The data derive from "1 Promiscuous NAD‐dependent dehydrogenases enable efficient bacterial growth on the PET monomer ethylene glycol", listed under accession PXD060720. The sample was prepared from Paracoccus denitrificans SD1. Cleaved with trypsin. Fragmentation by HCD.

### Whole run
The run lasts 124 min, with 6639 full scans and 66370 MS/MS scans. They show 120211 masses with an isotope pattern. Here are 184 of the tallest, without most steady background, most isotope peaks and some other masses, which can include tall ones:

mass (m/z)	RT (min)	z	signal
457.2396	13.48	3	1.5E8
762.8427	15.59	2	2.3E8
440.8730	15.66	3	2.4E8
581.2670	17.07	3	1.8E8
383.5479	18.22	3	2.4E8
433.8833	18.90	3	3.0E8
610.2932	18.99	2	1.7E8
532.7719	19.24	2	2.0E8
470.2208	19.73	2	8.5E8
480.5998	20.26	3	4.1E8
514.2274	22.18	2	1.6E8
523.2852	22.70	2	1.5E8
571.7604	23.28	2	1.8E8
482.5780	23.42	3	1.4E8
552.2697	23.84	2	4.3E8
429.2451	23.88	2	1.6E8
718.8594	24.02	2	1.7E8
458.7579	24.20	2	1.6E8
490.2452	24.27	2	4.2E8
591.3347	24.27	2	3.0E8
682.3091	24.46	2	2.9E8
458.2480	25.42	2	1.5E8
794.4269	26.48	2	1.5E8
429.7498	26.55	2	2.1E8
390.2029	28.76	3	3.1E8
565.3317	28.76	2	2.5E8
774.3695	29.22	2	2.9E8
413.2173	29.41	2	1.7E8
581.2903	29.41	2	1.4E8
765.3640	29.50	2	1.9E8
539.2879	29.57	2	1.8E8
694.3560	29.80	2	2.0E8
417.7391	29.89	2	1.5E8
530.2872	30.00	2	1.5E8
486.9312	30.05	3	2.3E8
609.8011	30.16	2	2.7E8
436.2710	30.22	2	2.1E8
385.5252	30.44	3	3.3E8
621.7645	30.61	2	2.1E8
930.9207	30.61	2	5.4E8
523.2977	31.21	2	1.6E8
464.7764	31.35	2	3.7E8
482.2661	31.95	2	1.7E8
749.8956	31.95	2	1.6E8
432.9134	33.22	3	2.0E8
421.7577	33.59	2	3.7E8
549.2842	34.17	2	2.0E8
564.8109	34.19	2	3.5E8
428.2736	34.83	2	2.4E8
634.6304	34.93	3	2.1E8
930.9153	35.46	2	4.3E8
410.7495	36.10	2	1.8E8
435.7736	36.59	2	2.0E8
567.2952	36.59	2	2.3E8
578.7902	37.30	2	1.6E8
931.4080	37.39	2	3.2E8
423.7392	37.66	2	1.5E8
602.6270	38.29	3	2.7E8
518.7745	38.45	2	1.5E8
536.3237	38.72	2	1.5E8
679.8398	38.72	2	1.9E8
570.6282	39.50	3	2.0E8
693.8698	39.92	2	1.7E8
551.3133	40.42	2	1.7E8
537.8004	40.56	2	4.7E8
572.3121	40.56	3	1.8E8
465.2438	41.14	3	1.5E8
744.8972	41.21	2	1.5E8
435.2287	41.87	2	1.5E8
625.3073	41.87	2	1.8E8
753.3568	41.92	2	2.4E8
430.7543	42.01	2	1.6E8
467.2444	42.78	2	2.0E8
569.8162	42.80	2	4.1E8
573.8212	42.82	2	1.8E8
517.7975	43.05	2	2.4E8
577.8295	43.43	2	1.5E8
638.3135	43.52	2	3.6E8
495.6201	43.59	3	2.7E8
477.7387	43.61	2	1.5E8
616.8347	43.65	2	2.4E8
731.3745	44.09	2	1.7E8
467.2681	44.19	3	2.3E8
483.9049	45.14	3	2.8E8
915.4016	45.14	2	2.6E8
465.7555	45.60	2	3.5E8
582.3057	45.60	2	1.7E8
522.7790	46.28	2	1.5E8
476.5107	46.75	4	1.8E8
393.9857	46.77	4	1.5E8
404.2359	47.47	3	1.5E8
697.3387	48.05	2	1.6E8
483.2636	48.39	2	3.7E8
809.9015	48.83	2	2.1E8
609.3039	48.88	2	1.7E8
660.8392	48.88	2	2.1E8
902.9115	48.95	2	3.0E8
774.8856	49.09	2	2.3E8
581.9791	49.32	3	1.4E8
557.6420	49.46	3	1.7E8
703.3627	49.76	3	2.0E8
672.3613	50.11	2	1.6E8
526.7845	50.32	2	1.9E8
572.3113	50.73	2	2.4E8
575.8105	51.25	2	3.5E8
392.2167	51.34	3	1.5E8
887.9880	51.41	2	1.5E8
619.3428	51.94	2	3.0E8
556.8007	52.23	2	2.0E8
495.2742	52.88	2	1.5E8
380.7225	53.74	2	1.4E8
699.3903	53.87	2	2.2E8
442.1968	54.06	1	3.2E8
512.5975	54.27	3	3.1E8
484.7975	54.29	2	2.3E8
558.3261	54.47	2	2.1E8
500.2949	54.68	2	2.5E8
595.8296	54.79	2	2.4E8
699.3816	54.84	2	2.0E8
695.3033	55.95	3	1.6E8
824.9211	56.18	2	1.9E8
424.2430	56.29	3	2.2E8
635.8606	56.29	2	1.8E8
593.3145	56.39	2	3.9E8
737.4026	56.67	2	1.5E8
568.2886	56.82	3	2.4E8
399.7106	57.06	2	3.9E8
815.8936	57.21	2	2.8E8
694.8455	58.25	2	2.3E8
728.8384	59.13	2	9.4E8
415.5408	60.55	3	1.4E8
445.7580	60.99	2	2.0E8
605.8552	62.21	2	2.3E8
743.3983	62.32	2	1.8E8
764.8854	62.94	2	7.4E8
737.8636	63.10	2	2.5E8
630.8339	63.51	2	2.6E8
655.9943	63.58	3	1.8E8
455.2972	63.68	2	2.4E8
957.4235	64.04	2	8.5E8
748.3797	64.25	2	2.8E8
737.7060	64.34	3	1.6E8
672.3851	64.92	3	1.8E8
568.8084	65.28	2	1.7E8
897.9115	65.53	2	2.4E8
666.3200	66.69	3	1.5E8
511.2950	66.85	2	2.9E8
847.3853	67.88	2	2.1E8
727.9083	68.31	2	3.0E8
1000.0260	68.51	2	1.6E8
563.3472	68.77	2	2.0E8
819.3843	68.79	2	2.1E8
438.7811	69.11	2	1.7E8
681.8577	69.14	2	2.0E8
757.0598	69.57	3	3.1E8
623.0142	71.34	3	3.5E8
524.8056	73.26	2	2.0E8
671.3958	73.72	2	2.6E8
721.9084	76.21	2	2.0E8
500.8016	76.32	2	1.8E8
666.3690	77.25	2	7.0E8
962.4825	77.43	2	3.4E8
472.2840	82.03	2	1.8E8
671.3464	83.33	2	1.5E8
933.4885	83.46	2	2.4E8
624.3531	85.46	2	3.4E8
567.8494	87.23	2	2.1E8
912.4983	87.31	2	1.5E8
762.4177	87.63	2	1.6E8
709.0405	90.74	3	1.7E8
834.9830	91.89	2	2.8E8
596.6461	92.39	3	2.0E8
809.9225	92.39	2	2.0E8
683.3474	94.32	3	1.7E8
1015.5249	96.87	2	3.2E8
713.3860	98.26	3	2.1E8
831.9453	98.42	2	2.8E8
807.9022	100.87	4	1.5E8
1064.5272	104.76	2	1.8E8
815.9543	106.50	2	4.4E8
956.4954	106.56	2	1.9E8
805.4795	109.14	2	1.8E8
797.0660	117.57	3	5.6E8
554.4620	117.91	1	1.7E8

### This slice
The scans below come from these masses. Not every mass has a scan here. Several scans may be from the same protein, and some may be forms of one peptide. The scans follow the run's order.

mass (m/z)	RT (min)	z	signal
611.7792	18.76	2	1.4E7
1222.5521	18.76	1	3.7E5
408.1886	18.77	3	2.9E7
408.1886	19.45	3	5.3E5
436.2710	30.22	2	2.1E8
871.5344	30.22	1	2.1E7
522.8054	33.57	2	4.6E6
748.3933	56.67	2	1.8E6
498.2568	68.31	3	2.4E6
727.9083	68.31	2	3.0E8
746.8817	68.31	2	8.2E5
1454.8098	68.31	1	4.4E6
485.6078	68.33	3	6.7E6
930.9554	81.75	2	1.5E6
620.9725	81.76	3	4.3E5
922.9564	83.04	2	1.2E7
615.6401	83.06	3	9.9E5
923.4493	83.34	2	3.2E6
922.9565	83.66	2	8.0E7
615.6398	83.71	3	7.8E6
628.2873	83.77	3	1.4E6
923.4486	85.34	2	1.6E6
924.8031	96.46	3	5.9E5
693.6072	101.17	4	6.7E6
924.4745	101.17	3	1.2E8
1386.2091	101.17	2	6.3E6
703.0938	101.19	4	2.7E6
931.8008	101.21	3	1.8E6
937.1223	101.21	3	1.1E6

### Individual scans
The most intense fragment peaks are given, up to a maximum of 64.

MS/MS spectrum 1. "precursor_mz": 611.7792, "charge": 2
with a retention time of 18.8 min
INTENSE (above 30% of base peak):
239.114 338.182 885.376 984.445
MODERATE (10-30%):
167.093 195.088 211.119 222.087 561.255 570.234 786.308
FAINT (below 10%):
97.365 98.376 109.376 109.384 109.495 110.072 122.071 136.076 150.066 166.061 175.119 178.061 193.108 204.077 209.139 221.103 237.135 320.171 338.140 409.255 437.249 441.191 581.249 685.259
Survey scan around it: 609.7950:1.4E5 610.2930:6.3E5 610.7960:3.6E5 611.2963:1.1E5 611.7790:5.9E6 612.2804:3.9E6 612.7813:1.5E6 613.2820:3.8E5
Peak assignments: 175.119 = y1 | 441.191 = y3 | 570.234 = y4 | 685.259 = y5 | 786.308 = y6 | 885.376 = y7 | 984.445 = y8 | 561.255 = y9++ | 239.114 = b2 | 338.182 = b3 | 437.249 = b4 | 221.103 = b2-H2O | 320.171 = b3-H2O | 211.119 = a2 | 409.255 = a4 | 209.139 = internal-HV-CO | 237.135 = internal-HV | 110.072 = immonium H | 136.076 = immonium Y
Top hit: THVVTDEYCR (confidence 0.90)
Protein: Dihydrolipoyl dehydrogenase (Pden_0611, A1AZM9)

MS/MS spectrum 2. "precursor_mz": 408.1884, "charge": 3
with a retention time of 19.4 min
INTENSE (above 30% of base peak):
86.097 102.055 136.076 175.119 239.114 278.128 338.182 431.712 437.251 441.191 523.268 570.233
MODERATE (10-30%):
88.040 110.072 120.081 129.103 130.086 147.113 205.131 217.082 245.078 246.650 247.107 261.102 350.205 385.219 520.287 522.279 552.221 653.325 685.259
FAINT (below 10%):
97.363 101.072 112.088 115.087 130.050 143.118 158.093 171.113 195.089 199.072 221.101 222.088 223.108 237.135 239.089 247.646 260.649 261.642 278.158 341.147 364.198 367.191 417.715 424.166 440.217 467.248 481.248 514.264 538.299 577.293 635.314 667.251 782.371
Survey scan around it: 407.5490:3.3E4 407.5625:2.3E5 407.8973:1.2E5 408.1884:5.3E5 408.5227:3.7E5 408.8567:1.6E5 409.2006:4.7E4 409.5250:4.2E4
The same neutral mass as scan 1, at another charge. Recurring here: scan 1's b2, b3, b4, y1, y3, y4 and y5.
Peak assignments: 175.119 = y1 | 278.128 = y2 | 441.191 = y3 | 221.101 = y3++ | 570.233 = y4 | 685.259 = y5 | 239.114 = b2 | 338.182 = b3 | 437.251 = b4 | 538.299 = b5 | 653.325 = b6 | 782.371 = b7 | 158.093 = y1-NH3 | 261.102 = y2-NH3 | 424.166 = y3-NH3 | 552.221 = y4-H2O | 667.251 = y5-H2O | 520.287 = b5-H2O | 260.649 = b5-H2O++ | 635.314 = b6-H2O | 199.072 = internal-TD-H2O | 217.082 = internal-TD | 237.135 = internal-HV | 245.078 = internal-DE | 88.040 = immonium D | 102.055 = immonium E | 110.072 = immonium H | 112.088 = immonium R-NH3 | 136.076 = immonium Y
Top hit: THVVTDEYCR (confidence 0.90)
Protein: Dihydrolipoyl dehydrogenase (Pden_0611, A1AZM9)

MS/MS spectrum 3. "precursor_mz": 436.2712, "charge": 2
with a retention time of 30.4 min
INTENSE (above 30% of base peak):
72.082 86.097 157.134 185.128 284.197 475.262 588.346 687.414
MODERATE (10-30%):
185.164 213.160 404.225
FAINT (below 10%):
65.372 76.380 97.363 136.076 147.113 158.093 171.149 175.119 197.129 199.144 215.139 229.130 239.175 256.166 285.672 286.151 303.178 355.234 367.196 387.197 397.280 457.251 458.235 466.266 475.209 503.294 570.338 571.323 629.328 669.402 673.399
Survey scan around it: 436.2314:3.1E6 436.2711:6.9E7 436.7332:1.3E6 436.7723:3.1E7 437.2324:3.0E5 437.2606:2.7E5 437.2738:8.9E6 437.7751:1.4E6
Peak assignments: 175.119 = y1 | 303.178 = y3 | 404.225 = y4 | 475.262 = y5 | 588.346 = y6 | 687.414 = y7 | 185.128 = b2 | 284.197 = b3 | 397.280 = b4 | 158.093 = y1-NH3 | 229.130 = y2-NH3 | 286.151 = y3-NH3 | 387.197 = y4-NH3 | 457.251 = y5-H2O | 458.235 = y5-NH3 | 570.338 = y6-H2O | 571.323 = y6-NH3 | 285.672 = y6-H2O++ | 669.402 = y7-H2O | 157.134 = a2 | 185.164 = internal-IV-CO | 213.160 = internal-IV | 72.082 = immonium V | 86.097 = immonium L/I
Top hit: AIVLATGAR (confidence 0.99)
Protein: Dihydrolipoyl dehydrogenase (Pden_0611, A1AZM9)

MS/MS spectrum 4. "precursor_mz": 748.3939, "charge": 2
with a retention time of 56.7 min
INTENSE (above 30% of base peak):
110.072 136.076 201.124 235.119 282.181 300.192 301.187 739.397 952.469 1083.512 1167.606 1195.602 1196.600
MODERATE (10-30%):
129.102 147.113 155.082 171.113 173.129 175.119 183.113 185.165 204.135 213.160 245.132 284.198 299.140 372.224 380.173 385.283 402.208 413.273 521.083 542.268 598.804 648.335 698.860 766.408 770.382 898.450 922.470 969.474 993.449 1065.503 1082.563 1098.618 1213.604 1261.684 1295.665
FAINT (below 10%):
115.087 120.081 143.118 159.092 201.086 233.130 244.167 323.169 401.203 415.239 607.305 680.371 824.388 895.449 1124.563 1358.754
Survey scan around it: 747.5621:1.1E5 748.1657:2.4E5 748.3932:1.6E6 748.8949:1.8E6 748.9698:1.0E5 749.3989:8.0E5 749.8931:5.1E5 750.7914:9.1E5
Peak assignments: 147.113 = y1 | 204.135 = y2 | 301.187 = y3 | 372.224 = y4 | 895.449 = y9 | 952.469 = y10 | 1083.512 = y11 | 1196.600 = y12 | 598.804 = y12++ | 1295.665 = y13 | 648.335 = y13++ | 698.860 = y14++ | 201.124 = b2 | 300.192 = b3 | 413.273 = b4 | 1124.563 = b11 | 1195.602 = b12 | 129.102 = y1-H2O | 1065.503 = y11-H2O | 183.113 = b2-H2O | 282.181 = b3-H2O | 173.129 = a2 | 385.283 = a4 | 1167.606 = a12 | 739.397 = parent-H2O++ | 155.082 = internal-PG | 185.165 = internal-VI-CO | 213.160 = internal-VI | 245.132 = internal-IM
Top hit: VTVIMGEASLTAPGK + a sodium ion in place of a proton (+21.982 Da) (site open) (confidence 0.90)
Protein: Dihydrolipoyl dehydrogenase (Pden_0611, A1AZM9)

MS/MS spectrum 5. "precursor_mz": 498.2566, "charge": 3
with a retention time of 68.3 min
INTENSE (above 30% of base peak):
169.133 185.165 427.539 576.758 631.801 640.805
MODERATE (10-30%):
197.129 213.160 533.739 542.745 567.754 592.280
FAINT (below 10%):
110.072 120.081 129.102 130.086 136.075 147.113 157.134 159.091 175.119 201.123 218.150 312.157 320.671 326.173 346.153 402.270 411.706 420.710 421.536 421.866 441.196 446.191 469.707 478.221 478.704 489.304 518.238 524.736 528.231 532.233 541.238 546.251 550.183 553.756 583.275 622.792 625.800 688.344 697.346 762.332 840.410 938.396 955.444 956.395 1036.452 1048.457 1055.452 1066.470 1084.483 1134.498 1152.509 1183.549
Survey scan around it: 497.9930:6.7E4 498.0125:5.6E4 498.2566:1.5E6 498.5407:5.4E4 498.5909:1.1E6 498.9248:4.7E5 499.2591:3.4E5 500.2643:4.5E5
Peak assignments: 147.113 = y1 | 218.150 = y2 | 402.270 = y4 | 489.304 = y5 | 840.410 = y8 | 420.710 = y8++ | 955.444 = y9 | 478.221 = y9++ | 1084.483 = y10 | 542.745 = y10++ | 1183.549 = y11 | 592.280 = y11++ | 640.805 = y12++ | 427.539 = y12+++ | 697.346 = y13++ | 213.160 = b2 | 129.102 = y1-H2O | 130.086 = y1-NH3 | 201.123 = y2-NH3 | 411.706 = y8-H2O++ | 469.707 = y9-NH3++ | 1066.470 = y10-H2O | 533.739 = y10-H2O++ | 583.275 = y11-H2O++ | 631.801 = y12-H2O++ | 688.344 = y13-H2O++ | 185.165 = a2 | 169.133 = internal-PV-CO | 197.129 = internal-PV | 326.173 = internal-PVE | 441.196 = internal-PVED
Top hit: VLPVEDAEISALAK plus a calcium ion in place of two protons (+37.947 Da), site not determined (confidence 0.90)
Protein: Dihydrolipoyl dehydrogenase (Pden_0611, A1AZM9)

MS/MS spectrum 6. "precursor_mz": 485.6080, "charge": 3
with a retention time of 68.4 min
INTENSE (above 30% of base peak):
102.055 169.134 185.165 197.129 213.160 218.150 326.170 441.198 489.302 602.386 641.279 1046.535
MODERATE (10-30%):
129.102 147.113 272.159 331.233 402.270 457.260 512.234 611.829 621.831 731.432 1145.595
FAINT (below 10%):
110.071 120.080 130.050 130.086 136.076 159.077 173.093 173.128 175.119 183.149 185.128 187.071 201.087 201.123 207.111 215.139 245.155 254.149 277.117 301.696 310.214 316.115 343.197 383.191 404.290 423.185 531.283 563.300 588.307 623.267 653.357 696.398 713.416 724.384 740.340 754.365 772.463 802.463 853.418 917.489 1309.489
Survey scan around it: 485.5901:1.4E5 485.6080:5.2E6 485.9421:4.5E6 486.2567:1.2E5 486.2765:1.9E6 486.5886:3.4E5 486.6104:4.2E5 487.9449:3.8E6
Relative to scan 5, this peptide measures about 37.95 Da lighter. The peaks in common include scan 5's b2, y1, y2, y4 and y5. Moved by the same mass, divided by the ion's charge: that scan's y8 to 802.463, y9 to 917.489, y10 to 1046.535, y11 to 1145.595, y12++ to 621.831.
Peak assignments: 147.113 = y1 | 218.150 = y2 | 331.233 = y3 | 402.270 = y4 | 489.302 = y5 | 245.155 = y5++ | 602.386 = y6 | 301.696 = y6++ | 731.432 = y7 | 802.463 = y8 | 917.489 = y9 | 1046.535 = y10 | 1145.595 = y11 | 621.831 = y12++ | 213.160 = b2 | 310.214 = b3 | 724.384 = b7 | 129.102 = y1-H2O | 130.086 = y1-NH3 | 201.123 = y2-NH3 | 713.416 = y7-H2O | 185.165 = a2 | 159.077 = internal-SA | 169.134 = internal-PV-CO | 173.093 = internal-AE-CO | 185.128 = internal-AL | 187.071 = internal-DA | 197.129 = internal-PV | 201.087 = internal-AE | 254.149 = internal-ISA-H2O | 272.159 = internal-ISA | 316.115 = internal-EDA | 326.170 = internal-PVE | 343.197 = internal-SALA | 441.198 = internal-PVED | 512.234 = internal-PVEDA | 641.279 = internal-PVEDAE | 102.055 = immonium E
Top hit: VLPVEDAEISALAK (confidence 0.99)
Protein: Dihydrolipoyl dehydrogenase (Pden_0611, A1AZM9)

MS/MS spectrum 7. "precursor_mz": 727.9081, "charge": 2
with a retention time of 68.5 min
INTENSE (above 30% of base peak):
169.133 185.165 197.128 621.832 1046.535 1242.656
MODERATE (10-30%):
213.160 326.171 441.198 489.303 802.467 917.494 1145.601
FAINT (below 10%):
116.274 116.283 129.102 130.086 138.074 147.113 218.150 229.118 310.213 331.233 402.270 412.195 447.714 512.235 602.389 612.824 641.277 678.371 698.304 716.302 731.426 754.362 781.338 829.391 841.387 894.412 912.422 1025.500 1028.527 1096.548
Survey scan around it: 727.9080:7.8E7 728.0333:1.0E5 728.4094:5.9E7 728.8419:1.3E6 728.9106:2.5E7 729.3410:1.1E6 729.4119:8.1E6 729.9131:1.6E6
The same neutral mass as scan 6, in a different charge state and at about the same time. The peaks in common include that scan's y5, y6, y7, y8, y9, y10, y11 and y12++.
Peak assignments: 147.113 = y1 | 218.150 = y2 | 331.233 = y3 | 402.270 = y4 | 489.303 = y5 | 602.389 = y6 | 731.426 = y7 | 802.467 = y8 | 917.494 = y9 | 1046.535 = y10 | 1145.601 = y11 | 1242.656 = y12 | 621.832 = y12++ | 678.371 = y13++ | 213.160 = b2 | 310.213 = b3 | 129.102 = y1-H2O | 130.086 = y1-NH3 | 1028.527 = y10-H2O | 612.824 = y12-H2O++ | 185.165 = a2 | 169.133 = internal-PV-CO | 197.128 = internal-PV | 229.118 = internal-VE | 326.171 = internal-PVE | 441.198 = internal-PVED | 512.235 = internal-PVEDA | 641.277 = internal-PVEDAE
Top hit: VLPVEDAEISALAK (confidence 0.99)
Protein: Dihydrolipoyl dehydrogenase (Pden_0611, A1AZM9)

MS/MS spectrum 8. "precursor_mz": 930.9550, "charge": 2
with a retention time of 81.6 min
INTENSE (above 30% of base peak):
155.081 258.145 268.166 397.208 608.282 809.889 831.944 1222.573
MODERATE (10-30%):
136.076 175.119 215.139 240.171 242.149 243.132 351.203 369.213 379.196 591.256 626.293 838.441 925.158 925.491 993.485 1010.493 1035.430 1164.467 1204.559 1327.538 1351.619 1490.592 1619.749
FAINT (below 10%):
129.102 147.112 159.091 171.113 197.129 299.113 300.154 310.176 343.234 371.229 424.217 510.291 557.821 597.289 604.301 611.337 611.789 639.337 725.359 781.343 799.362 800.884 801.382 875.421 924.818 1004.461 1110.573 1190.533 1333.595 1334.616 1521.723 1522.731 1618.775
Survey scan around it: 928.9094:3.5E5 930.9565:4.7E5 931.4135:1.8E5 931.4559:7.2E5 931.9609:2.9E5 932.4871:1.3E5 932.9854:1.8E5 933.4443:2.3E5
Peak assignments: 147.112 = y1 | 310.176 = y2 | 424.217 = y3 | 626.293 = y4 | 725.359 = y5 | 838.441 = y6 | 1010.493 = y8 | 1222.573 = y10 | 611.789 = y10++ | 1351.619 = y11 | 1521.723 = y13 | 1618.775 = y14 | 809.889 = y14++ | 243.132 = b2 | 397.208 = b4 | 510.291 = b5 | 639.337 = b6 | 129.102 = y1-H2O | 608.282 = y4-H2O | 1204.559 = y10-H2O | 1333.595 = y11-H2O | 800.884 = y14-H2O++ | 801.382 = y14-NH3++ | 379.196 = b4-H2O | 215.139 = a2 | 369.213 = a4 | 611.337 = a6 | 155.081 = internal-PG | 171.113 = internal-GL | 268.166 = internal-LPG | 300.154 = internal-GLE | 597.289 = internal-PDGDLV | 136.076 = immonium Y | 159.091 = immonium W | 1522.731 = y13 13C
Top hit: ELPGLEPDGDLVW[+15.9949]NYK (confidence 0.90)
Protein: Dihydrolipoyl dehydrogenase (Pden_0611, A1AZM9)

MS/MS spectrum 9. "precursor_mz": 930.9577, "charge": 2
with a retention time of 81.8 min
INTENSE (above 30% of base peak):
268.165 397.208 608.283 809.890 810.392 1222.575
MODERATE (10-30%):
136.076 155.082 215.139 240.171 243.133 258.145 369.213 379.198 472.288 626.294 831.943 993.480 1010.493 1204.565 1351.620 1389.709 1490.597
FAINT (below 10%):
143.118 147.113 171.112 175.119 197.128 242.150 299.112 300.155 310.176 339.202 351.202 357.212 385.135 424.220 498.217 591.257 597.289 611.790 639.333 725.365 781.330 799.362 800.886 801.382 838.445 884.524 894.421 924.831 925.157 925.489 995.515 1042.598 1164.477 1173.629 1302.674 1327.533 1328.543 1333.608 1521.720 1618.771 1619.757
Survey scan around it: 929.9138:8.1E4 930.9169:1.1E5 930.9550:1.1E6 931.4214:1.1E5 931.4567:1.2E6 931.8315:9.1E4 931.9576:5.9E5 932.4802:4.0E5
Same precursor as scan 8 and at about the same time. Shared peaks include scan 8's y6, y8, y10, y10++, y11, y13, y14 and y14++.
Peak assignments: 147.113 = y1 | 310.176 = y2 | 424.220 = y3 | 626.294 = y4 | 725.365 = y5 | 838.445 = y6 | 1010.493 = y8 | 1222.575 = y10 | 611.790 = y10++ | 1351.620 = y11 | 1521.720 = y13 | 1618.771 = y14 | 809.890 = y14++ | 243.133 = b2 | 397.208 = b4 | 639.333 = b6 | 608.283 = y4-H2O | 1204.565 = y10-H2O | 1333.608 = y11-H2O | 800.886 = y14-H2O++ | 801.382 = y14-NH3++ | 379.198 = b4-H2O | 215.139 = a2 | 369.213 = a4 | 143.118 = internal-GL-CO | 155.082 = internal-PG | 171.112 = internal-GL | 268.165 = internal-LPG | 300.155 = internal-GLE | 385.135 = internal-PDGD | 498.217 = internal-PDGDL | 597.289 = internal-PDGDLV | 136.076 = immonium Y | 810.392 = y14++ 13C
Top hit: ELPGLEPDGDLVW[+15.9949]NYK (confidence 0.90)
Protein: Dihydrolipoyl dehydrogenase (Pden_0611, A1AZM9)

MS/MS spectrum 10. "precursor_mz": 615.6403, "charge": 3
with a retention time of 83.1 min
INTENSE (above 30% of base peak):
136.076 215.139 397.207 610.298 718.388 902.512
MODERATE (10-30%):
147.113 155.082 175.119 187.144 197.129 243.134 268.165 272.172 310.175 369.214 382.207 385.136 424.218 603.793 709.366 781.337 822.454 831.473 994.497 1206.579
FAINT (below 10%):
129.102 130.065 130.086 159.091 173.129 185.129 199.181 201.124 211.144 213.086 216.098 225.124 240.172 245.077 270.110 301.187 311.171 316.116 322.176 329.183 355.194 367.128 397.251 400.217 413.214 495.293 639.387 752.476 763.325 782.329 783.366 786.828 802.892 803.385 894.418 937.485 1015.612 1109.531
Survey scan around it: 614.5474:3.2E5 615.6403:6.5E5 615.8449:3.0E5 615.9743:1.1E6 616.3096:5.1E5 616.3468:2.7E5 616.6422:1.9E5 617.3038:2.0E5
Relative to scan 8, the neutral mass is about 16.00 Da lighter. Shared peaks include scan 8's b2, b4, y1, y2 and y3. Moved by the same mass: that scan's y4 to 610.298, y5 to 709.366, y6 to 822.454, y8 to 994.497, y10 to 1206.579.
Peak assignments: 147.113 = y1 | 310.175 = y2 | 424.218 = y3 | 610.298 = y4 | 709.366 = y5 | 822.454 = y6 | 937.485 = y7 | 994.497 = y8 | 1109.531 = y9 | 1206.579 = y10 | 603.793 = y10++ | 243.134 = b2 | 397.207 = b4 | 129.102 = y1-H2O | 130.086 = y1-NH3 | 225.124 = b2-H2O | 322.176 = b3-H2O | 215.139 = a2 | 369.214 = a4 | 155.082 = internal-PG | 211.144 = internal-LP | 213.086 = internal-PD | 268.165 = internal-LPG | 270.110 = internal-PDG | 385.136 = internal-PDGD | 136.076 = immonium Y | 159.091 = immonium W
Top hit: ELPGLEPDGDLVWNYK (confidence 0.99)
Protein: Dihydrolipoyl dehydrogenase (Pden_0611, A1AZM9)
Another precursor seems to contribute: AGSLALPLDAFR, 2+, precursor 615.85. Ions: 175.119 = y1 | 216.098 = b3 | 329.183 = b4 | 400.217 = b5 | 718.388 = y6 | 831.473 = y7 | 902.512 = y8

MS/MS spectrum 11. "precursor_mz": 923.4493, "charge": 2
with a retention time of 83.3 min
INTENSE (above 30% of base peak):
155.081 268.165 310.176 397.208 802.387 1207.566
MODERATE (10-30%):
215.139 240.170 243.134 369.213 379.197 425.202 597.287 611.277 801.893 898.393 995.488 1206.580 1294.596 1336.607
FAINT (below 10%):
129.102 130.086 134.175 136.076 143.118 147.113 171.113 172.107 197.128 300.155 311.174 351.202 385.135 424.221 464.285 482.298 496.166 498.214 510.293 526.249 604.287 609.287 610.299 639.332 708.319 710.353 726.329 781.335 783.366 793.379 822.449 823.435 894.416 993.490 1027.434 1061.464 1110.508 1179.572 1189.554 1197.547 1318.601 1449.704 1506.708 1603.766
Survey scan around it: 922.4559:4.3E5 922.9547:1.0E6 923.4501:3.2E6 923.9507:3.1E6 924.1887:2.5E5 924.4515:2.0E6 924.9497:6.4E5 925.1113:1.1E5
Relative to scan 10, this peptide measures about 0.98 Da heavier. The peaks in common include that scan's b2, b4, y1 and y2. Moved by the same mass: that scan's y3 to 425.202, y4 to 611.277, y5 to 710.353, y6 to 823.435, y8 to 995.488.
Peak assignments: 147.113 = y1 | 310.176 = y2 | 425.202 = y3 | 611.277 = y4 | 710.353 = y5 | 823.435 = y6 | 995.488 = y8 | 1110.508 = y9 | 1207.566 = y10 | 604.287 = y10++ | 1336.607 = y11 | 1449.704 = y12 | 1506.708 = y13 | 1603.766 = y14 | 802.387 = y14++ | 243.134 = b2 | 397.208 = b4 | 510.293 = b5 | 639.332 = b6 | 129.102 = y1-H2O | 130.086 = y1-NH3 | 1189.554 = y10-H2O | 1318.601 = y11-H2O | 793.379 = y14-H2O++ | 379.197 = b4-H2O | 215.139 = a2 | 369.213 = a4 | 482.298 = a5 | 143.118 = internal-GL-CO | 155.081 = internal-PG | 171.113 = internal-GL | 268.165 = internal-LPG | 300.155 = internal-GLE | 385.135 = internal-PDGD | 597.287 = internal-PDGDLV | 609.287 = internal-PGLEPD | 136.076 = immonium Y
Top hit: ELPGLEPDGDLVWN[+0.9840]YK (confidence 0.99)
Protein: Dihydrolipoyl dehydrogenase (Pden_0611, A1AZM9)

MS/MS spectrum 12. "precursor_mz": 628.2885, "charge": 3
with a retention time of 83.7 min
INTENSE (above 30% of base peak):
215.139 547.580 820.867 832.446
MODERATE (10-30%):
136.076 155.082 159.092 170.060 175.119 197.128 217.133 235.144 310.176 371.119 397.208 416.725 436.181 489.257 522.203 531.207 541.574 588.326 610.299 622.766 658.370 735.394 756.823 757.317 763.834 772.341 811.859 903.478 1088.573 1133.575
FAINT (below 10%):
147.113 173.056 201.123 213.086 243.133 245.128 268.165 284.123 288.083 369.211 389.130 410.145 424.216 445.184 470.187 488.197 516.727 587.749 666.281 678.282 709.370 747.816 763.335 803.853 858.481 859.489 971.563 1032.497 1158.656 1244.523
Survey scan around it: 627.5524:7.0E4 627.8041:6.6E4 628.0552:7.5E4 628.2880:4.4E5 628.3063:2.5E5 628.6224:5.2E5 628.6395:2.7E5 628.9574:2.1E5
Against scan 10, this peptide measures about 37.94 Da heavier. Shared peaks include that scan's b2, b4, y1, y2, y3, y4 and y5. Moved by the same mass, divided by the ion's charge: that scan's y10 to 1244.523, y10++ to 622.766.
Peak assignments: 147.113 = y1 | 310.176 = y2 | 424.216 = y3 | 610.299 = y4 | 709.370 = y5 | 1244.523 = y10 | 622.766 = y10++ | 772.341 = y13++ | 820.867 = y14++ | 547.580 = y14+++ | 243.133 = b2 | 397.208 = b4 | 678.282 = y11-H2O++ | 763.335 = y13-H2O++ | 763.834 = y13-NH3++ | 811.859 = y14-H2O++ | 215.139 = a2 | 369.211 = a4 | 268.165 = internal-LPG | 136.076 = immonium Y | 159.092 = immonium W
Top hit: ELPGLEPDGDLVWNYK with a calcium ion in place of two protons (+37.947 Da) (unlocalised) (confidence 0.90)
Protein: Dihydrolipoyl dehydrogenase (Pden_0611, A1AZM9)

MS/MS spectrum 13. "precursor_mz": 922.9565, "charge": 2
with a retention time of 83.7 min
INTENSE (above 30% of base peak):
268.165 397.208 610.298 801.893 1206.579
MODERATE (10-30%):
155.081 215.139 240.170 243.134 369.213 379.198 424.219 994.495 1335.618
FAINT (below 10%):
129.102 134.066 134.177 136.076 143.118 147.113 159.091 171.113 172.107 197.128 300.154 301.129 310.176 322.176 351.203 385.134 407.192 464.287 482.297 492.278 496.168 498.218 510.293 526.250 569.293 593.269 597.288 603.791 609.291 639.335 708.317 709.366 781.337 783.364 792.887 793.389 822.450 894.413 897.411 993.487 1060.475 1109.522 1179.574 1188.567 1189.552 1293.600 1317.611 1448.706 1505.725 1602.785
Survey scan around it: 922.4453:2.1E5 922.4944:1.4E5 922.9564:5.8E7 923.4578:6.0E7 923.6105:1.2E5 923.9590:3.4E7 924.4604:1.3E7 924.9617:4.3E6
The same neutral mass as scan 10, in a different charge state. The peaks in common include scan 10's y3, y4, y5, y6, y8, y9, y10 and y10++.
Peak assignments: 147.113 = y1 | 310.176 = y2 | 424.219 = y3 | 610.298 = y4 | 709.366 = y5 | 822.450 = y6 | 994.495 = y8 | 1109.522 = y9 | 1206.579 = y10 | 603.791 = y10++ | 1335.618 = y11 | 1448.706 = y12 | 1505.725 = y13 | 1602.785 = y14 | 801.893 = y14++ | 243.134 = b2 | 397.208 = b4 | 510.293 = b5 | 639.335 = b6 | 129.102 = y1-H2O | 407.192 = y3-NH3 | 593.269 = y4-NH3 | 1188.567 = y10-H2O | 1189.552 = y10-NH3 | 1317.611 = y11-H2O | 792.887 = y14-H2O++ | 322.176 = b3-H2O | 379.198 = b4-H2O | 492.278 = b5-H2O | 215.139 = a2 | 369.213 = a4 | 482.297 = a5 | 143.118 = internal-GL-CO | 155.081 = internal-PG | 171.113 = internal-GL | 268.165 = internal-LPG | 300.154 = internal-GLE | 301.129 = internal-WN | 385.134 = internal-PDGD | 498.218 = internal-PDGDL | 597.288 = internal-PDGDLV | 609.291 = internal-PGLEPD | 136.076 = immonium Y | 159.091 = immonium W | 793.389 = y14-H2O++ 13C
Top hit: ELPGLEPDGDLVWNYK (confidence 0.99)
Protein: Dihydrolipoyl dehydrogenase (Pden_0611, A1AZM9)

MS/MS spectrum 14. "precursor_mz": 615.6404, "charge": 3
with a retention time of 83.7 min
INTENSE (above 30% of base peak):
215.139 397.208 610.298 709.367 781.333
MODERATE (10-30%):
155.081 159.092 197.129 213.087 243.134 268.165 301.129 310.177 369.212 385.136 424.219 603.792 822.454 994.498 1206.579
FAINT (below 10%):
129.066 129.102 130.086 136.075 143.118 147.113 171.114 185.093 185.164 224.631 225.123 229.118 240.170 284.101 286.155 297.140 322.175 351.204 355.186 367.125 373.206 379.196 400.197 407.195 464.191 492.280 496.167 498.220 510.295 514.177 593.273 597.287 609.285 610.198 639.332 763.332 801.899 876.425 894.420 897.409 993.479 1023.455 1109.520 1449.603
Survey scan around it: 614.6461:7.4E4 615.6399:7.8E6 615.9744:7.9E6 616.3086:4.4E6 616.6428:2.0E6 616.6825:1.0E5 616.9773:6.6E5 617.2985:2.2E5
Same precursor as scan 10. The peaks in common include that scan's y3, y4, y5, y6, y8, y9, y10 and y10++.
Peak assignments: 147.113 = y1 | 310.177 = y2 | 424.219 = y3 | 610.298 = y4 | 709.367 = y5 | 355.186 = y5++ | 822.454 = y6 | 994.498 = y8 | 1109.520 = y9 | 1206.579 = y10 | 603.792 = y10++ | 801.899 = y14++ | 243.134 = b2 | 397.208 = b4 | 510.295 = b5 | 639.332 = b6 | 1023.455 = b10 | 129.102 = y1-H2O | 130.086 = y1-NH3 | 407.195 = y3-NH3 | 593.273 = y4-NH3 | 297.140 = y4-NH3++ | 225.123 = b2-H2O | 322.175 = b3-H2O | 379.196 = b4-H2O | 492.280 = b5-H2O | 215.139 = a2 | 369.212 = a4 | 143.118 = internal-GL-CO | 155.081 = internal-PG | 171.114 = internal-GL | 185.093 = internal-PD-CO | 213.087 = internal-PD | 229.118 = internal-DL | 268.165 = internal-LPG | 286.155 = internal-VW | 301.129 = internal-WN | 385.136 = internal-PDGD | 400.197 = internal-VWN | 464.191 = internal-WNY | 498.220 = internal-PDGDL | 597.287 = internal-PDGDLV | 609.285 = internal-PGLEPD | 136.075 = immonium Y | 159.092 = immonium W
Top hit: ELPGLEPDGDLVWNYK (confidence 0.99)
Protein: Dihydrolipoyl dehydrogenase (Pden_0611, A1AZM9)

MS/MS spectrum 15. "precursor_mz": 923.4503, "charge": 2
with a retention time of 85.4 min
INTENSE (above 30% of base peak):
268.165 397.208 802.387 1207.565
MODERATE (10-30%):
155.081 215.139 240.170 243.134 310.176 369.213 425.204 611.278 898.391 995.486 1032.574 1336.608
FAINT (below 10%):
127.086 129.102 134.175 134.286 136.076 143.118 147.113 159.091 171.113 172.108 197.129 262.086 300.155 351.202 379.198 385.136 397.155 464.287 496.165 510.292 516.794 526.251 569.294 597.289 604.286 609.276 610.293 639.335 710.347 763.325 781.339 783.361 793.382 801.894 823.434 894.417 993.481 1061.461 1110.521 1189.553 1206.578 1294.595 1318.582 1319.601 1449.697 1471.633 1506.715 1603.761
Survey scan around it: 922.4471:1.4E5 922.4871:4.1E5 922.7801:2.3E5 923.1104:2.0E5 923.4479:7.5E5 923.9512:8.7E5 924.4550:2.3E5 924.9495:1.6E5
Same precursor as scan 11, but 2 min later. Recurring here: scan 11's y9, y10, y10++, y11, y12, y13, y14 and y14++.
Peak assignments: 147.113 = y1 | 310.176 = y2 | 425.204 = y3 | 611.278 = y4 | 710.347 = y5 | 823.434 = y6 | 995.486 = y8 | 1110.521 = y9 | 1207.565 = y10 | 604.286 = y10++ | 1336.608 = y11 | 1449.697 = y12 | 1506.715 = y13 | 1603.761 = y14 | 802.387 = y14++ | 243.134 = b2 | 397.208 = b4 | 510.292 = b5 | 639.335 = b6 | 129.102 = y1-H2O | 1189.553 = y10-H2O | 1318.582 = y11-H2O | 793.382 = y14-H2O++ | 379.198 = b4-H2O | 215.139 = a2 | 369.213 = a4 | 127.086 = internal-PG-CO | 143.118 = internal-GL-CO | 155.081 = internal-PG | 171.113 = internal-GL | 268.165 = internal-LPG | 300.155 = internal-GLE | 385.136 = internal-PDGD | 597.289 = internal-PDGDLV | 136.076 = immonium Y | 159.091 = immonium W
Top hit: ELPGLEPDGDLVWN[+0.9840]YK (confidence 0.99)
Protein: Dihydrolipoyl dehydrogenase (Pden_0611, A1AZM9)

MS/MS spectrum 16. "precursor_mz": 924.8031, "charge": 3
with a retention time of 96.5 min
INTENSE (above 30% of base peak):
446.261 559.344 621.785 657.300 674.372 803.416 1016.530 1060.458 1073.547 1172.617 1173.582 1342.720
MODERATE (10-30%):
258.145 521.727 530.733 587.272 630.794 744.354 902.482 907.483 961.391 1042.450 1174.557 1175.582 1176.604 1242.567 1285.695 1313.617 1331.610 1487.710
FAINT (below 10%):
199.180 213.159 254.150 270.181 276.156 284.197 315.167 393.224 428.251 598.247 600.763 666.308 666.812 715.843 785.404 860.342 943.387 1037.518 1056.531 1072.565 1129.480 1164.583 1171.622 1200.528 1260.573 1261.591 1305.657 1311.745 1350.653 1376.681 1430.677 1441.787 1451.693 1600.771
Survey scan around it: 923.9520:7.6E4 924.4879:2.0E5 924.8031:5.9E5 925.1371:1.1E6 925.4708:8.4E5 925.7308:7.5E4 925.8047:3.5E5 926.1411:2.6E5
Peak assignments: 276.156 = y2 | 446.261 = y4 | 559.344 = y5 | 674.372 = y6 | 803.416 = y7 | 902.482 = y8 | 1016.530 = y9 | 1073.547 = y10 | 1172.617 = y11 | 1285.695 = y12 | 1342.720 = y13 | 1441.787 = y14 | 598.247 = b5 | 860.342 = b7 | 961.391 = b8 | 1060.458 = b9 | 530.733 = b9++ | 587.272 = b10++ | 1260.573 = b11 | 630.794 = b11++ | 1331.610 = b12 | 666.308 = b12++ | 1430.677 = b13 | 715.843 = b13++ | 1487.710 = b14 | 744.354 = b14++ | 1600.771 = b15 | 258.145 = y2-H2O | 428.251 = y4-H2O | 785.404 = y7-H2O | 943.387 = b8-H2O | 1042.450 = b9-H2O | 521.727 = b9-H2O++ | 1242.567 = b11-H2O | 621.785 = b11-H2O++ | 657.300 = b12-H2O++ | 213.159 = internal-VI | 270.181 = internal-VGI | 284.197 = internal-LGL | 315.167 = internal-SAVG | 666.812 = b12++ 13C
Top hit: TETHEFDTVISAVGIVGNVEN[+0.9840]LGLEK (confidence 0.99)
Protein: Dihydrolipoyl dehydrogenase (Pden_0611, A1AZM9)

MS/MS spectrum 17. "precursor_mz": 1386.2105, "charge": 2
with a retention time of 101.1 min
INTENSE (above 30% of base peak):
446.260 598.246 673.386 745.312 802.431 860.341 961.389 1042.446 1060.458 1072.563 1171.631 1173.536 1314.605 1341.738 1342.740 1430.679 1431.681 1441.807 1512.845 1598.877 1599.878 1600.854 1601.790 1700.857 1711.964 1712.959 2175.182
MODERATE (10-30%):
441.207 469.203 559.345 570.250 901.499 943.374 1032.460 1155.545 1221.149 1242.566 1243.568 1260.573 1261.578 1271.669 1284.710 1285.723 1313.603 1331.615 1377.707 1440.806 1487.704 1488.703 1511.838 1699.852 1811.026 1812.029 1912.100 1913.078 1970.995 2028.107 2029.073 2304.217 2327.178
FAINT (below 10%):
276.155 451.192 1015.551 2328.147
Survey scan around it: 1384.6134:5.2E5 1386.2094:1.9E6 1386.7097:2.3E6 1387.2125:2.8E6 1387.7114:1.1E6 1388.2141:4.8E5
Relative to scan 16, the neutral mass is about 0.98 Da lighter. Recurring here: scan 16's b9, b11, b12, b13, b14, y2, y4 and y5. Moved by the same mass: scan 16's y6 to 673.386, y7 to 802.431, y8 to 901.499, y10 to 1072.563, y11 to 1171.631.
Peak assignments: 276.155 = y2 | 446.260 = y4 | 559.345 = y5 | 673.386 = y6 | 802.431 = y7 | 901.499 = y8 | 1072.563 = y10 | 1171.631 = y11 | 1284.710 = y12 | 1341.738 = y13 | 1440.806 = y14 | 1511.838 = y15 | 1598.877 = y16 | 1711.964 = y17 | 1811.026 = y18 | 469.203 = b4 | 598.246 = b5 | 745.312 = b6 | 860.341 = b7 | 961.389 = b8 | 1060.458 = b9 | 1173.536 = b10 | 1260.573 = b11 | 1331.615 = b12 | 1430.679 = b13 | 1487.704 = b14 | 1699.852 = b16 | 451.192 = b4-H2O | 943.374 = b8-H2O | 1042.446 = b9-H2O | 1242.566 = b11-H2O | 1313.603 = b12-H2O | 441.207 = a4 | 570.250 = a5 | 1032.460 = a9 | 1377.707 = parent-NH3++ | 1243.568 = b11-H2O 13C | 1261.578 = b11 13C | 1285.723 = y12 13C | 1314.605 = b12-H2O 13C | 1342.740 = y13 13C | 1431.681 = b13 13C | 1441.807 = y14 13C | 1488.703 = b14 13C | 1512.845 = y15 13C | 1599.878 = y16 13C | 1712.959 = y17 13C
Top hit: TETHEFDTVISAVGIVGNVENLGLEK (confidence 0.99)
Protein: Dihydrolipoyl dehydrogenase (Pden_0611, A1AZM9)

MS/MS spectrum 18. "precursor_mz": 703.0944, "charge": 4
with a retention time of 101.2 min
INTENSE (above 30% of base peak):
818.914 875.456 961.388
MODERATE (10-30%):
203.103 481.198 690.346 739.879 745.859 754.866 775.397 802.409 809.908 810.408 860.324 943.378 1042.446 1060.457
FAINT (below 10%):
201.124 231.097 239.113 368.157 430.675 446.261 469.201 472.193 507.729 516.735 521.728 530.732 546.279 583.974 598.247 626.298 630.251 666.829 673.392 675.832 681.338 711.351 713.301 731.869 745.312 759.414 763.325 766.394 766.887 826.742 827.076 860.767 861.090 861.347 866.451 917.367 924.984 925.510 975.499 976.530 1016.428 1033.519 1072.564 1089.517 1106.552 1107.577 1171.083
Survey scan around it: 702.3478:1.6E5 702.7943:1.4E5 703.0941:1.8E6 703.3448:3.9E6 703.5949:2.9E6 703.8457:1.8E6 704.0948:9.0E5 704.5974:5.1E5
Peak assignments: none
Top hit: no peptide assigned

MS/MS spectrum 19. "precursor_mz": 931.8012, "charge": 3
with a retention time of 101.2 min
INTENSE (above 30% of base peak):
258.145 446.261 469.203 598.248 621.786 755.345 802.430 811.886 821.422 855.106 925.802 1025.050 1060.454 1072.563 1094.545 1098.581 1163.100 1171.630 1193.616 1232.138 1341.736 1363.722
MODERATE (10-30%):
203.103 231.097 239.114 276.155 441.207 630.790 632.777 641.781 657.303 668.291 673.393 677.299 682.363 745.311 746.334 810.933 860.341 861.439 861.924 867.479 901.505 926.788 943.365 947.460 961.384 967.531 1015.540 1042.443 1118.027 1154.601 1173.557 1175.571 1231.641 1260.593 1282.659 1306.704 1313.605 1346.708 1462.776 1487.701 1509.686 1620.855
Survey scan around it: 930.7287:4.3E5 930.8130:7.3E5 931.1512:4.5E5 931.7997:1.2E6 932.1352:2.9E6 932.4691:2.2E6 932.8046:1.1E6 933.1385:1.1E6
Peak assignments: none
Top hit: unknown

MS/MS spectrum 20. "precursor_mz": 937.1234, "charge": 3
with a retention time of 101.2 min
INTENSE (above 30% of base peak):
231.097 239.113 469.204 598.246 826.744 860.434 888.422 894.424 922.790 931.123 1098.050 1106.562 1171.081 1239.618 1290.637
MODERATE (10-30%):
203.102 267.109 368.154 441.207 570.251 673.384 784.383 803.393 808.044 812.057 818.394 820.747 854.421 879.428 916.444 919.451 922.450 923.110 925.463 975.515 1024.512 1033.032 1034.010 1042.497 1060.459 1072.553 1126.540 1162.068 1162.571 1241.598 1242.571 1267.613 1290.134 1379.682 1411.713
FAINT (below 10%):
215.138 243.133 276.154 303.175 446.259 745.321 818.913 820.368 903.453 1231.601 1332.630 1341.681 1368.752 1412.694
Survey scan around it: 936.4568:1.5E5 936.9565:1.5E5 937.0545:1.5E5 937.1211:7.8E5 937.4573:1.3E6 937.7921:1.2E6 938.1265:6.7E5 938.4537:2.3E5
Peak assignments: 276.154 = y2 | 446.259 = y4 | 673.384 = y6 | 1379.682 = y13 | 818.913 = y16++ | 975.515 = y19++ | 1033.032 = y20++ | 1106.562 = y21++ | 1171.081 = y22++ | 1239.618 = y23++ | 826.744 = y23+++ | 1290.134 = y24++ | 231.097 = b2 | 469.204 = b4 | 598.246 = b5 | 745.321 = b6 | 1060.459 = b9 | 1267.613 = b24++ | 1024.512 = y20-NH3++ | 1098.050 = y21-NH3++ | 1162.068 = y22-H2O++ | 1162.571 = y22-NH3++ | 1242.571 = b11-H2O | 203.102 = a2 | 441.207 = a4 | 570.251 = a5 | 931.123 = parent-H2O+++ | 215.138 = internal-LE-CO | 239.113 = internal-TH | 243.133 = internal-LE | 267.109 = internal-HE | 368.154 = internal-ETH | 1290.637 = y24++ 13C
Top hit: TETHEFDTVISAVGIVGNVENLGLEK with a calcium ion in place of two protons (+37.947 Da) (unlocalised) (confidence 0.40) / none of these (confidence 0.60)
Protein: Dihydrolipoyl dehydrogenase (Pden_0611, A1AZM9), if the peptide is right

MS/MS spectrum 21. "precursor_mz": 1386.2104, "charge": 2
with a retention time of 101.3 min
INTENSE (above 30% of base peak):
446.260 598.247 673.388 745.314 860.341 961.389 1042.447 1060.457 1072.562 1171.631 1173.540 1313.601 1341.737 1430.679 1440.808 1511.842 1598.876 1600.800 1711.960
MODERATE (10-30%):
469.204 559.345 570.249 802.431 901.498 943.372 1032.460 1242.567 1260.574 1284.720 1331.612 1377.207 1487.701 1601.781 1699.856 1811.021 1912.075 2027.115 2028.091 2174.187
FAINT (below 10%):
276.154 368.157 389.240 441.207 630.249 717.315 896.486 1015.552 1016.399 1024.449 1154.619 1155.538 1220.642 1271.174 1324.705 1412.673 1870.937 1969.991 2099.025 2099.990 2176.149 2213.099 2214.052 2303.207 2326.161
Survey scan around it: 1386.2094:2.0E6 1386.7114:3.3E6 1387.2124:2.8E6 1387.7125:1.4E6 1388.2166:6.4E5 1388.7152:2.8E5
The same precursor as scan 17 and at about the same time. Recurring here: scan 17's y11, y12, y13, y14, y15, y16, y17 and y18.
Peak assignments: 276.154 = y2 | 389.240 = y3 | 446.260 = y4 | 559.345 = y5 | 673.388 = y6 | 802.431 = y7 | 901.498 = y8 | 1072.562 = y10 | 1171.631 = y11 | 1284.720 = y12 | 1341.737 = y13 | 1440.808 = y14 | 1511.842 = y15 | 1598.876 = y16 | 1711.960 = y17 | 1811.021 = y18 | 1912.075 = y19 | 2027.115 = y20 | 2174.187 = y21 | 2303.207 = y22 | 1220.642 = y23++ | 1271.174 = y24++ | 469.204 = b4 | 598.247 = b5 | 745.314 = b6 | 860.341 = b7 | 961.389 = b8 | 1060.457 = b9 | 1173.540 = b10 | 1260.574 = b11 | 1331.612 = b12 | 1430.679 = b13 | 1487.701 = b14 | 1699.856 = b16 | 1969.991 = b19 | 2099.025 = b20 | 2326.161 = b22 | 1324.705 = y13-NH3 | 943.372 = b8-H2O | 1042.447 = b9-H2O | 1155.538 = b10-H2O | 1242.567 = b11-H2O | 1313.601 = b12-H2O | 1412.673 = b13-H2O | 441.207 = a4 | 570.249 = a5 | 717.315 = a6 | 1032.460 = a9 | 1377.207 = parent-H2O++ | 368.157 = internal-ETH
Top hit: TETHEFDTVISAVGIVGNVENLGLEK (confidence 0.99)
Protein: Dihydrolipoyl dehydrogenase (Pden_0611, A1AZM9)

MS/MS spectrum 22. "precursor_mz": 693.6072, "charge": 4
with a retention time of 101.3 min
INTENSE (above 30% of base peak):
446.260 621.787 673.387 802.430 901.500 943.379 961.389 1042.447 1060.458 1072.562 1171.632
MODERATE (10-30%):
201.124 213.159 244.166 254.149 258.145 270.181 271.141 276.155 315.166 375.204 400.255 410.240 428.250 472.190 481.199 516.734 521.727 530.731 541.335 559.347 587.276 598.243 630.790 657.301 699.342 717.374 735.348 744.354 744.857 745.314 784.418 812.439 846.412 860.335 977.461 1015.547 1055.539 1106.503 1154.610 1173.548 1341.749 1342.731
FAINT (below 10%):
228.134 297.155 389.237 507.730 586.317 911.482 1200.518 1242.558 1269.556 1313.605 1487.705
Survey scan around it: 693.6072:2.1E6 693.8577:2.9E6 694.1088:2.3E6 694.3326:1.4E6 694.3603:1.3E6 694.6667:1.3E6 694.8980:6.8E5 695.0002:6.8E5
Same neutral mass as scan 21, at another charge and at about the same time. Shared peaks include scan 21's y4, y5, y6, y7, y8, y10, y11 and y13.
Peak assignments: 276.155 = y2 | 389.237 = y3 | 446.260 = y4 | 559.347 = y5 | 673.387 = y6 | 802.430 = y7 | 901.500 = y8 | 1015.547 = y9 | 1072.562 = y10 | 1171.632 = y11 | 586.317 = y11++ | 1341.749 = y13 | 598.243 = b5 | 745.314 = b6 | 860.335 = b7 | 961.389 = b8 | 481.199 = b8++ | 1060.458 = b9 | 530.731 = b9++ | 1173.548 = b10 | 587.276 = b10++ | 630.790 = b11++ | 1487.705 = b14 | 744.354 = b14++ | 258.145 = y2-H2O | 428.250 = y4-H2O | 541.335 = y5-H2O | 784.418 = y7-H2O | 1055.539 = y10-NH3 | 1154.610 = y11-NH3 | 943.379 = b8-H2O | 472.190 = b8-H2O++ | 1042.447 = b9-H2O | 521.727 = b9-H2O++ | 1242.558 = b11-H2O | 621.787 = b11-H2O++ | 1313.605 = b12-H2O | 657.301 = b12-H2O++ | 735.348 = b14-H2O++ | 201.124 = internal-TV | 213.159 = internal-VI | 228.134 = internal-NL | 270.181 = internal-VGI | 271.141 = internal-VGN | 315.166 = internal-SAVG | 744.857 = b14++ 13C
Top hit: TETHEFDTVISAVGIVGNVENLGLEK (confidence 0.99)
Protein: Dihydrolipoyl dehydrogenase (Pden_0611, A1AZM9)

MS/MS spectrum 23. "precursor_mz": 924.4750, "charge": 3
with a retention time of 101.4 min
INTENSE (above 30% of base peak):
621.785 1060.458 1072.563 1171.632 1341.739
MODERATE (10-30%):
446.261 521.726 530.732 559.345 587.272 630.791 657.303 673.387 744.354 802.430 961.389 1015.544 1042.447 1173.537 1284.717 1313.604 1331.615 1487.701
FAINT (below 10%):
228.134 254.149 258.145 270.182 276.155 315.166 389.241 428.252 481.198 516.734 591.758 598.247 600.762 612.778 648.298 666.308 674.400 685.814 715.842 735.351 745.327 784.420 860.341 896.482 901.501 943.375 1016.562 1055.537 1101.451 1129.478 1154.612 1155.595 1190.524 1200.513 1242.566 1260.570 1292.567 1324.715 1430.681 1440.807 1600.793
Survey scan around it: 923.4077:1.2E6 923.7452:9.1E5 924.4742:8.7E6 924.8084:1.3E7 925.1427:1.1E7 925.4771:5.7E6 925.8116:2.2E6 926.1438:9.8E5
Same neutral mass as scan 21, at another charge and at about the same time. The peaks in common include scan 21's y6, y7, y8, y10, y11, y12, y13 and y14.
Peak assignments: 276.155 = y2 | 389.241 = y3 | 446.261 = y4 | 559.345 = y5 | 673.387 = y6 | 802.430 = y7 | 901.501 = y8 | 1015.544 = y9 | 1072.563 = y10 | 1171.632 = y11 | 1284.717 = y12 | 1341.739 = y13 | 1440.807 = y14 | 598.247 = b5 | 860.341 = b7 | 961.389 = b8 | 481.198 = b8++ | 1060.458 = b9 | 530.732 = b9++ | 1173.537 = b10 | 587.272 = b10++ | 1260.570 = b11 | 630.791 = b11++ | 1331.615 = b12 | 666.308 = b12++ | 1430.681 = b13 | 715.842 = b13++ | 1487.701 = b14 | 744.354 = b14++ | 1600.793 = b15 | 258.145 = y2-H2O | 428.252 = y4-H2O | 784.420 = y7-H2O | 1055.537 = y10-NH3 | 1154.612 = y11-NH3 | 1324.715 = y13-NH3 | 943.375 = b8-H2O | 1042.447 = b9-H2O | 521.726 = b9-H2O++ | 1242.566 = b11-H2O | 621.785 = b11-H2O++ | 1313.604 = b12-H2O | 657.303 = b12-H2O++ | 735.351 = b14-H2O++ | 228.134 = internal-NL | 270.182 = internal-VGI | 315.166 = internal-SAVG
Top hit: TETHEFDTVISAVGIVGNVENLGLEK (confidence 0.99)
Protein: Dihydrolipoyl dehydrogenase (Pden_0611, A1AZM9)

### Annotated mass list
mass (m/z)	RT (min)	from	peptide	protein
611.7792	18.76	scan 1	THVVTDEYCR	Dihydrolipoyl dehydrogenase (A1AZM9)
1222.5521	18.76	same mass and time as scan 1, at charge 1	THVVTDEYCR	Dihydrolipoyl dehydrogenase (A1AZM9)
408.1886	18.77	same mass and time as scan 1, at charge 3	THVVTDEYCR	Dihydrolipoyl dehydrogenase (A1AZM9)
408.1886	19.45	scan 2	THVVTDEYCR	Dihydrolipoyl dehydrogenase (A1AZM9)
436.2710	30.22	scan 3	AIVLATGAR	Dihydrolipoyl dehydrogenase (A1AZM9)
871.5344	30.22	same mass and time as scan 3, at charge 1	AIVLATGAR	Dihydrolipoyl dehydrogenase (A1AZM9)
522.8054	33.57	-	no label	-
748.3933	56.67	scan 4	VTVIMGEASLTAPGK plus a sodium ion in place of a proton (+21.982 Da), site not determined	Dihydrolipoyl dehydrogenase (A1AZM9)
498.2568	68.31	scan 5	VLPVEDAEISALAK with a calcium ion in place of two protons (+37.947 Da); the site is not settled	Dihydrolipoyl dehydrogenase (A1AZM9)
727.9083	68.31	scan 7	VLPVEDAEISALAK	Dihydrolipoyl dehydrogenase (A1AZM9)
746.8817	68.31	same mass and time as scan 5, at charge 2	VLPVEDAEISALAK plus a calcium ion in place of two protons (+37.947 Da), site not determined	Dihydrolipoyl dehydrogenase (A1AZM9)
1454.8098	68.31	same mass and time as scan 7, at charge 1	VLPVEDAEISALAK	Dihydrolipoyl dehydrogenase (A1AZM9)
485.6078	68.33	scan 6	VLPVEDAEISALAK	Dihydrolipoyl dehydrogenase (A1AZM9)
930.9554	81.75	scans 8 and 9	ELPGLEPDGDLVW[+15.9949]NYK	Dihydrolipoyl dehydrogenase (A1AZM9)
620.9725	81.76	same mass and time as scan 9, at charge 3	ELPGLEPDGDLVW[+15.9949]NYK	Dihydrolipoyl dehydrogenase (A1AZM9)
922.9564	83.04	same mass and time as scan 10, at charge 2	ELPGLEPDGDLVWNYK	Dihydrolipoyl dehydrogenase (A1AZM9)
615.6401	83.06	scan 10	ELPGLEPDGDLVWNYK	Dihydrolipoyl dehydrogenase (A1AZM9)
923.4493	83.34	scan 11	ELPGLEPDGDLVWN[+0.9840]YK	Dihydrolipoyl dehydrogenase (A1AZM9)
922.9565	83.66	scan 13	ELPGLEPDGDLVWNYK	Dihydrolipoyl dehydrogenase (A1AZM9)
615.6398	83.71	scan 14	ELPGLEPDGDLVWNYK	Dihydrolipoyl dehydrogenase (A1AZM9)
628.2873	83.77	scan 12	ELPGLEPDGDLVWNYK with a calcium ion in place of two protons (+37.947 Da); the site is not settled	Dihydrolipoyl dehydrogenase (A1AZM9)
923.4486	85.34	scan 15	ELPGLEPDGDLVWN[+0.9840]YK	Dihydrolipoyl dehydrogenase (A1AZM9)
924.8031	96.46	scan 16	TETHEFDTVISAVGIVGNVEN[+0.9840]LGLEK	Dihydrolipoyl dehydrogenase (A1AZM9)
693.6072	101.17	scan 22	TETHEFDTVISAVGIVGNVENLGLEK	Dihydrolipoyl dehydrogenase (A1AZM9)
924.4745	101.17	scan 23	TETHEFDTVISAVGIVGNVENLGLEK	Dihydrolipoyl dehydrogenase (A1AZM9)
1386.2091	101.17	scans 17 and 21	TETHEFDTVISAVGIVGNVENLGLEK	Dihydrolipoyl dehydrogenase (A1AZM9)
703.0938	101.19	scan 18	no label	-
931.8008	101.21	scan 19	no label	-
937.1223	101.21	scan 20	TETHEFDTVISAVGIVGNVENLGLEK and a calcium ion in place of two protons (+37.947 Da), position not fixed by the fragments (only a guess)	Dihydrolipoyl dehydrogenase (A1AZM9), if the peptide is right

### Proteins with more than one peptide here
- Scans 1, 2, 3, 4, 5, 6, 7, 8, 9, 10, 11, 12, 13, 14, 15, 16, 17, 21, 22 and 23: 6 peptides of Dihydrolipoyl dehydrogenase (Pden_0611, A1AZM9). These scans cover residues 107-121, 137-145, 148-163, 207-220, 256-281 and 289-298 of its 463 residues. Scan 20 may belong here too.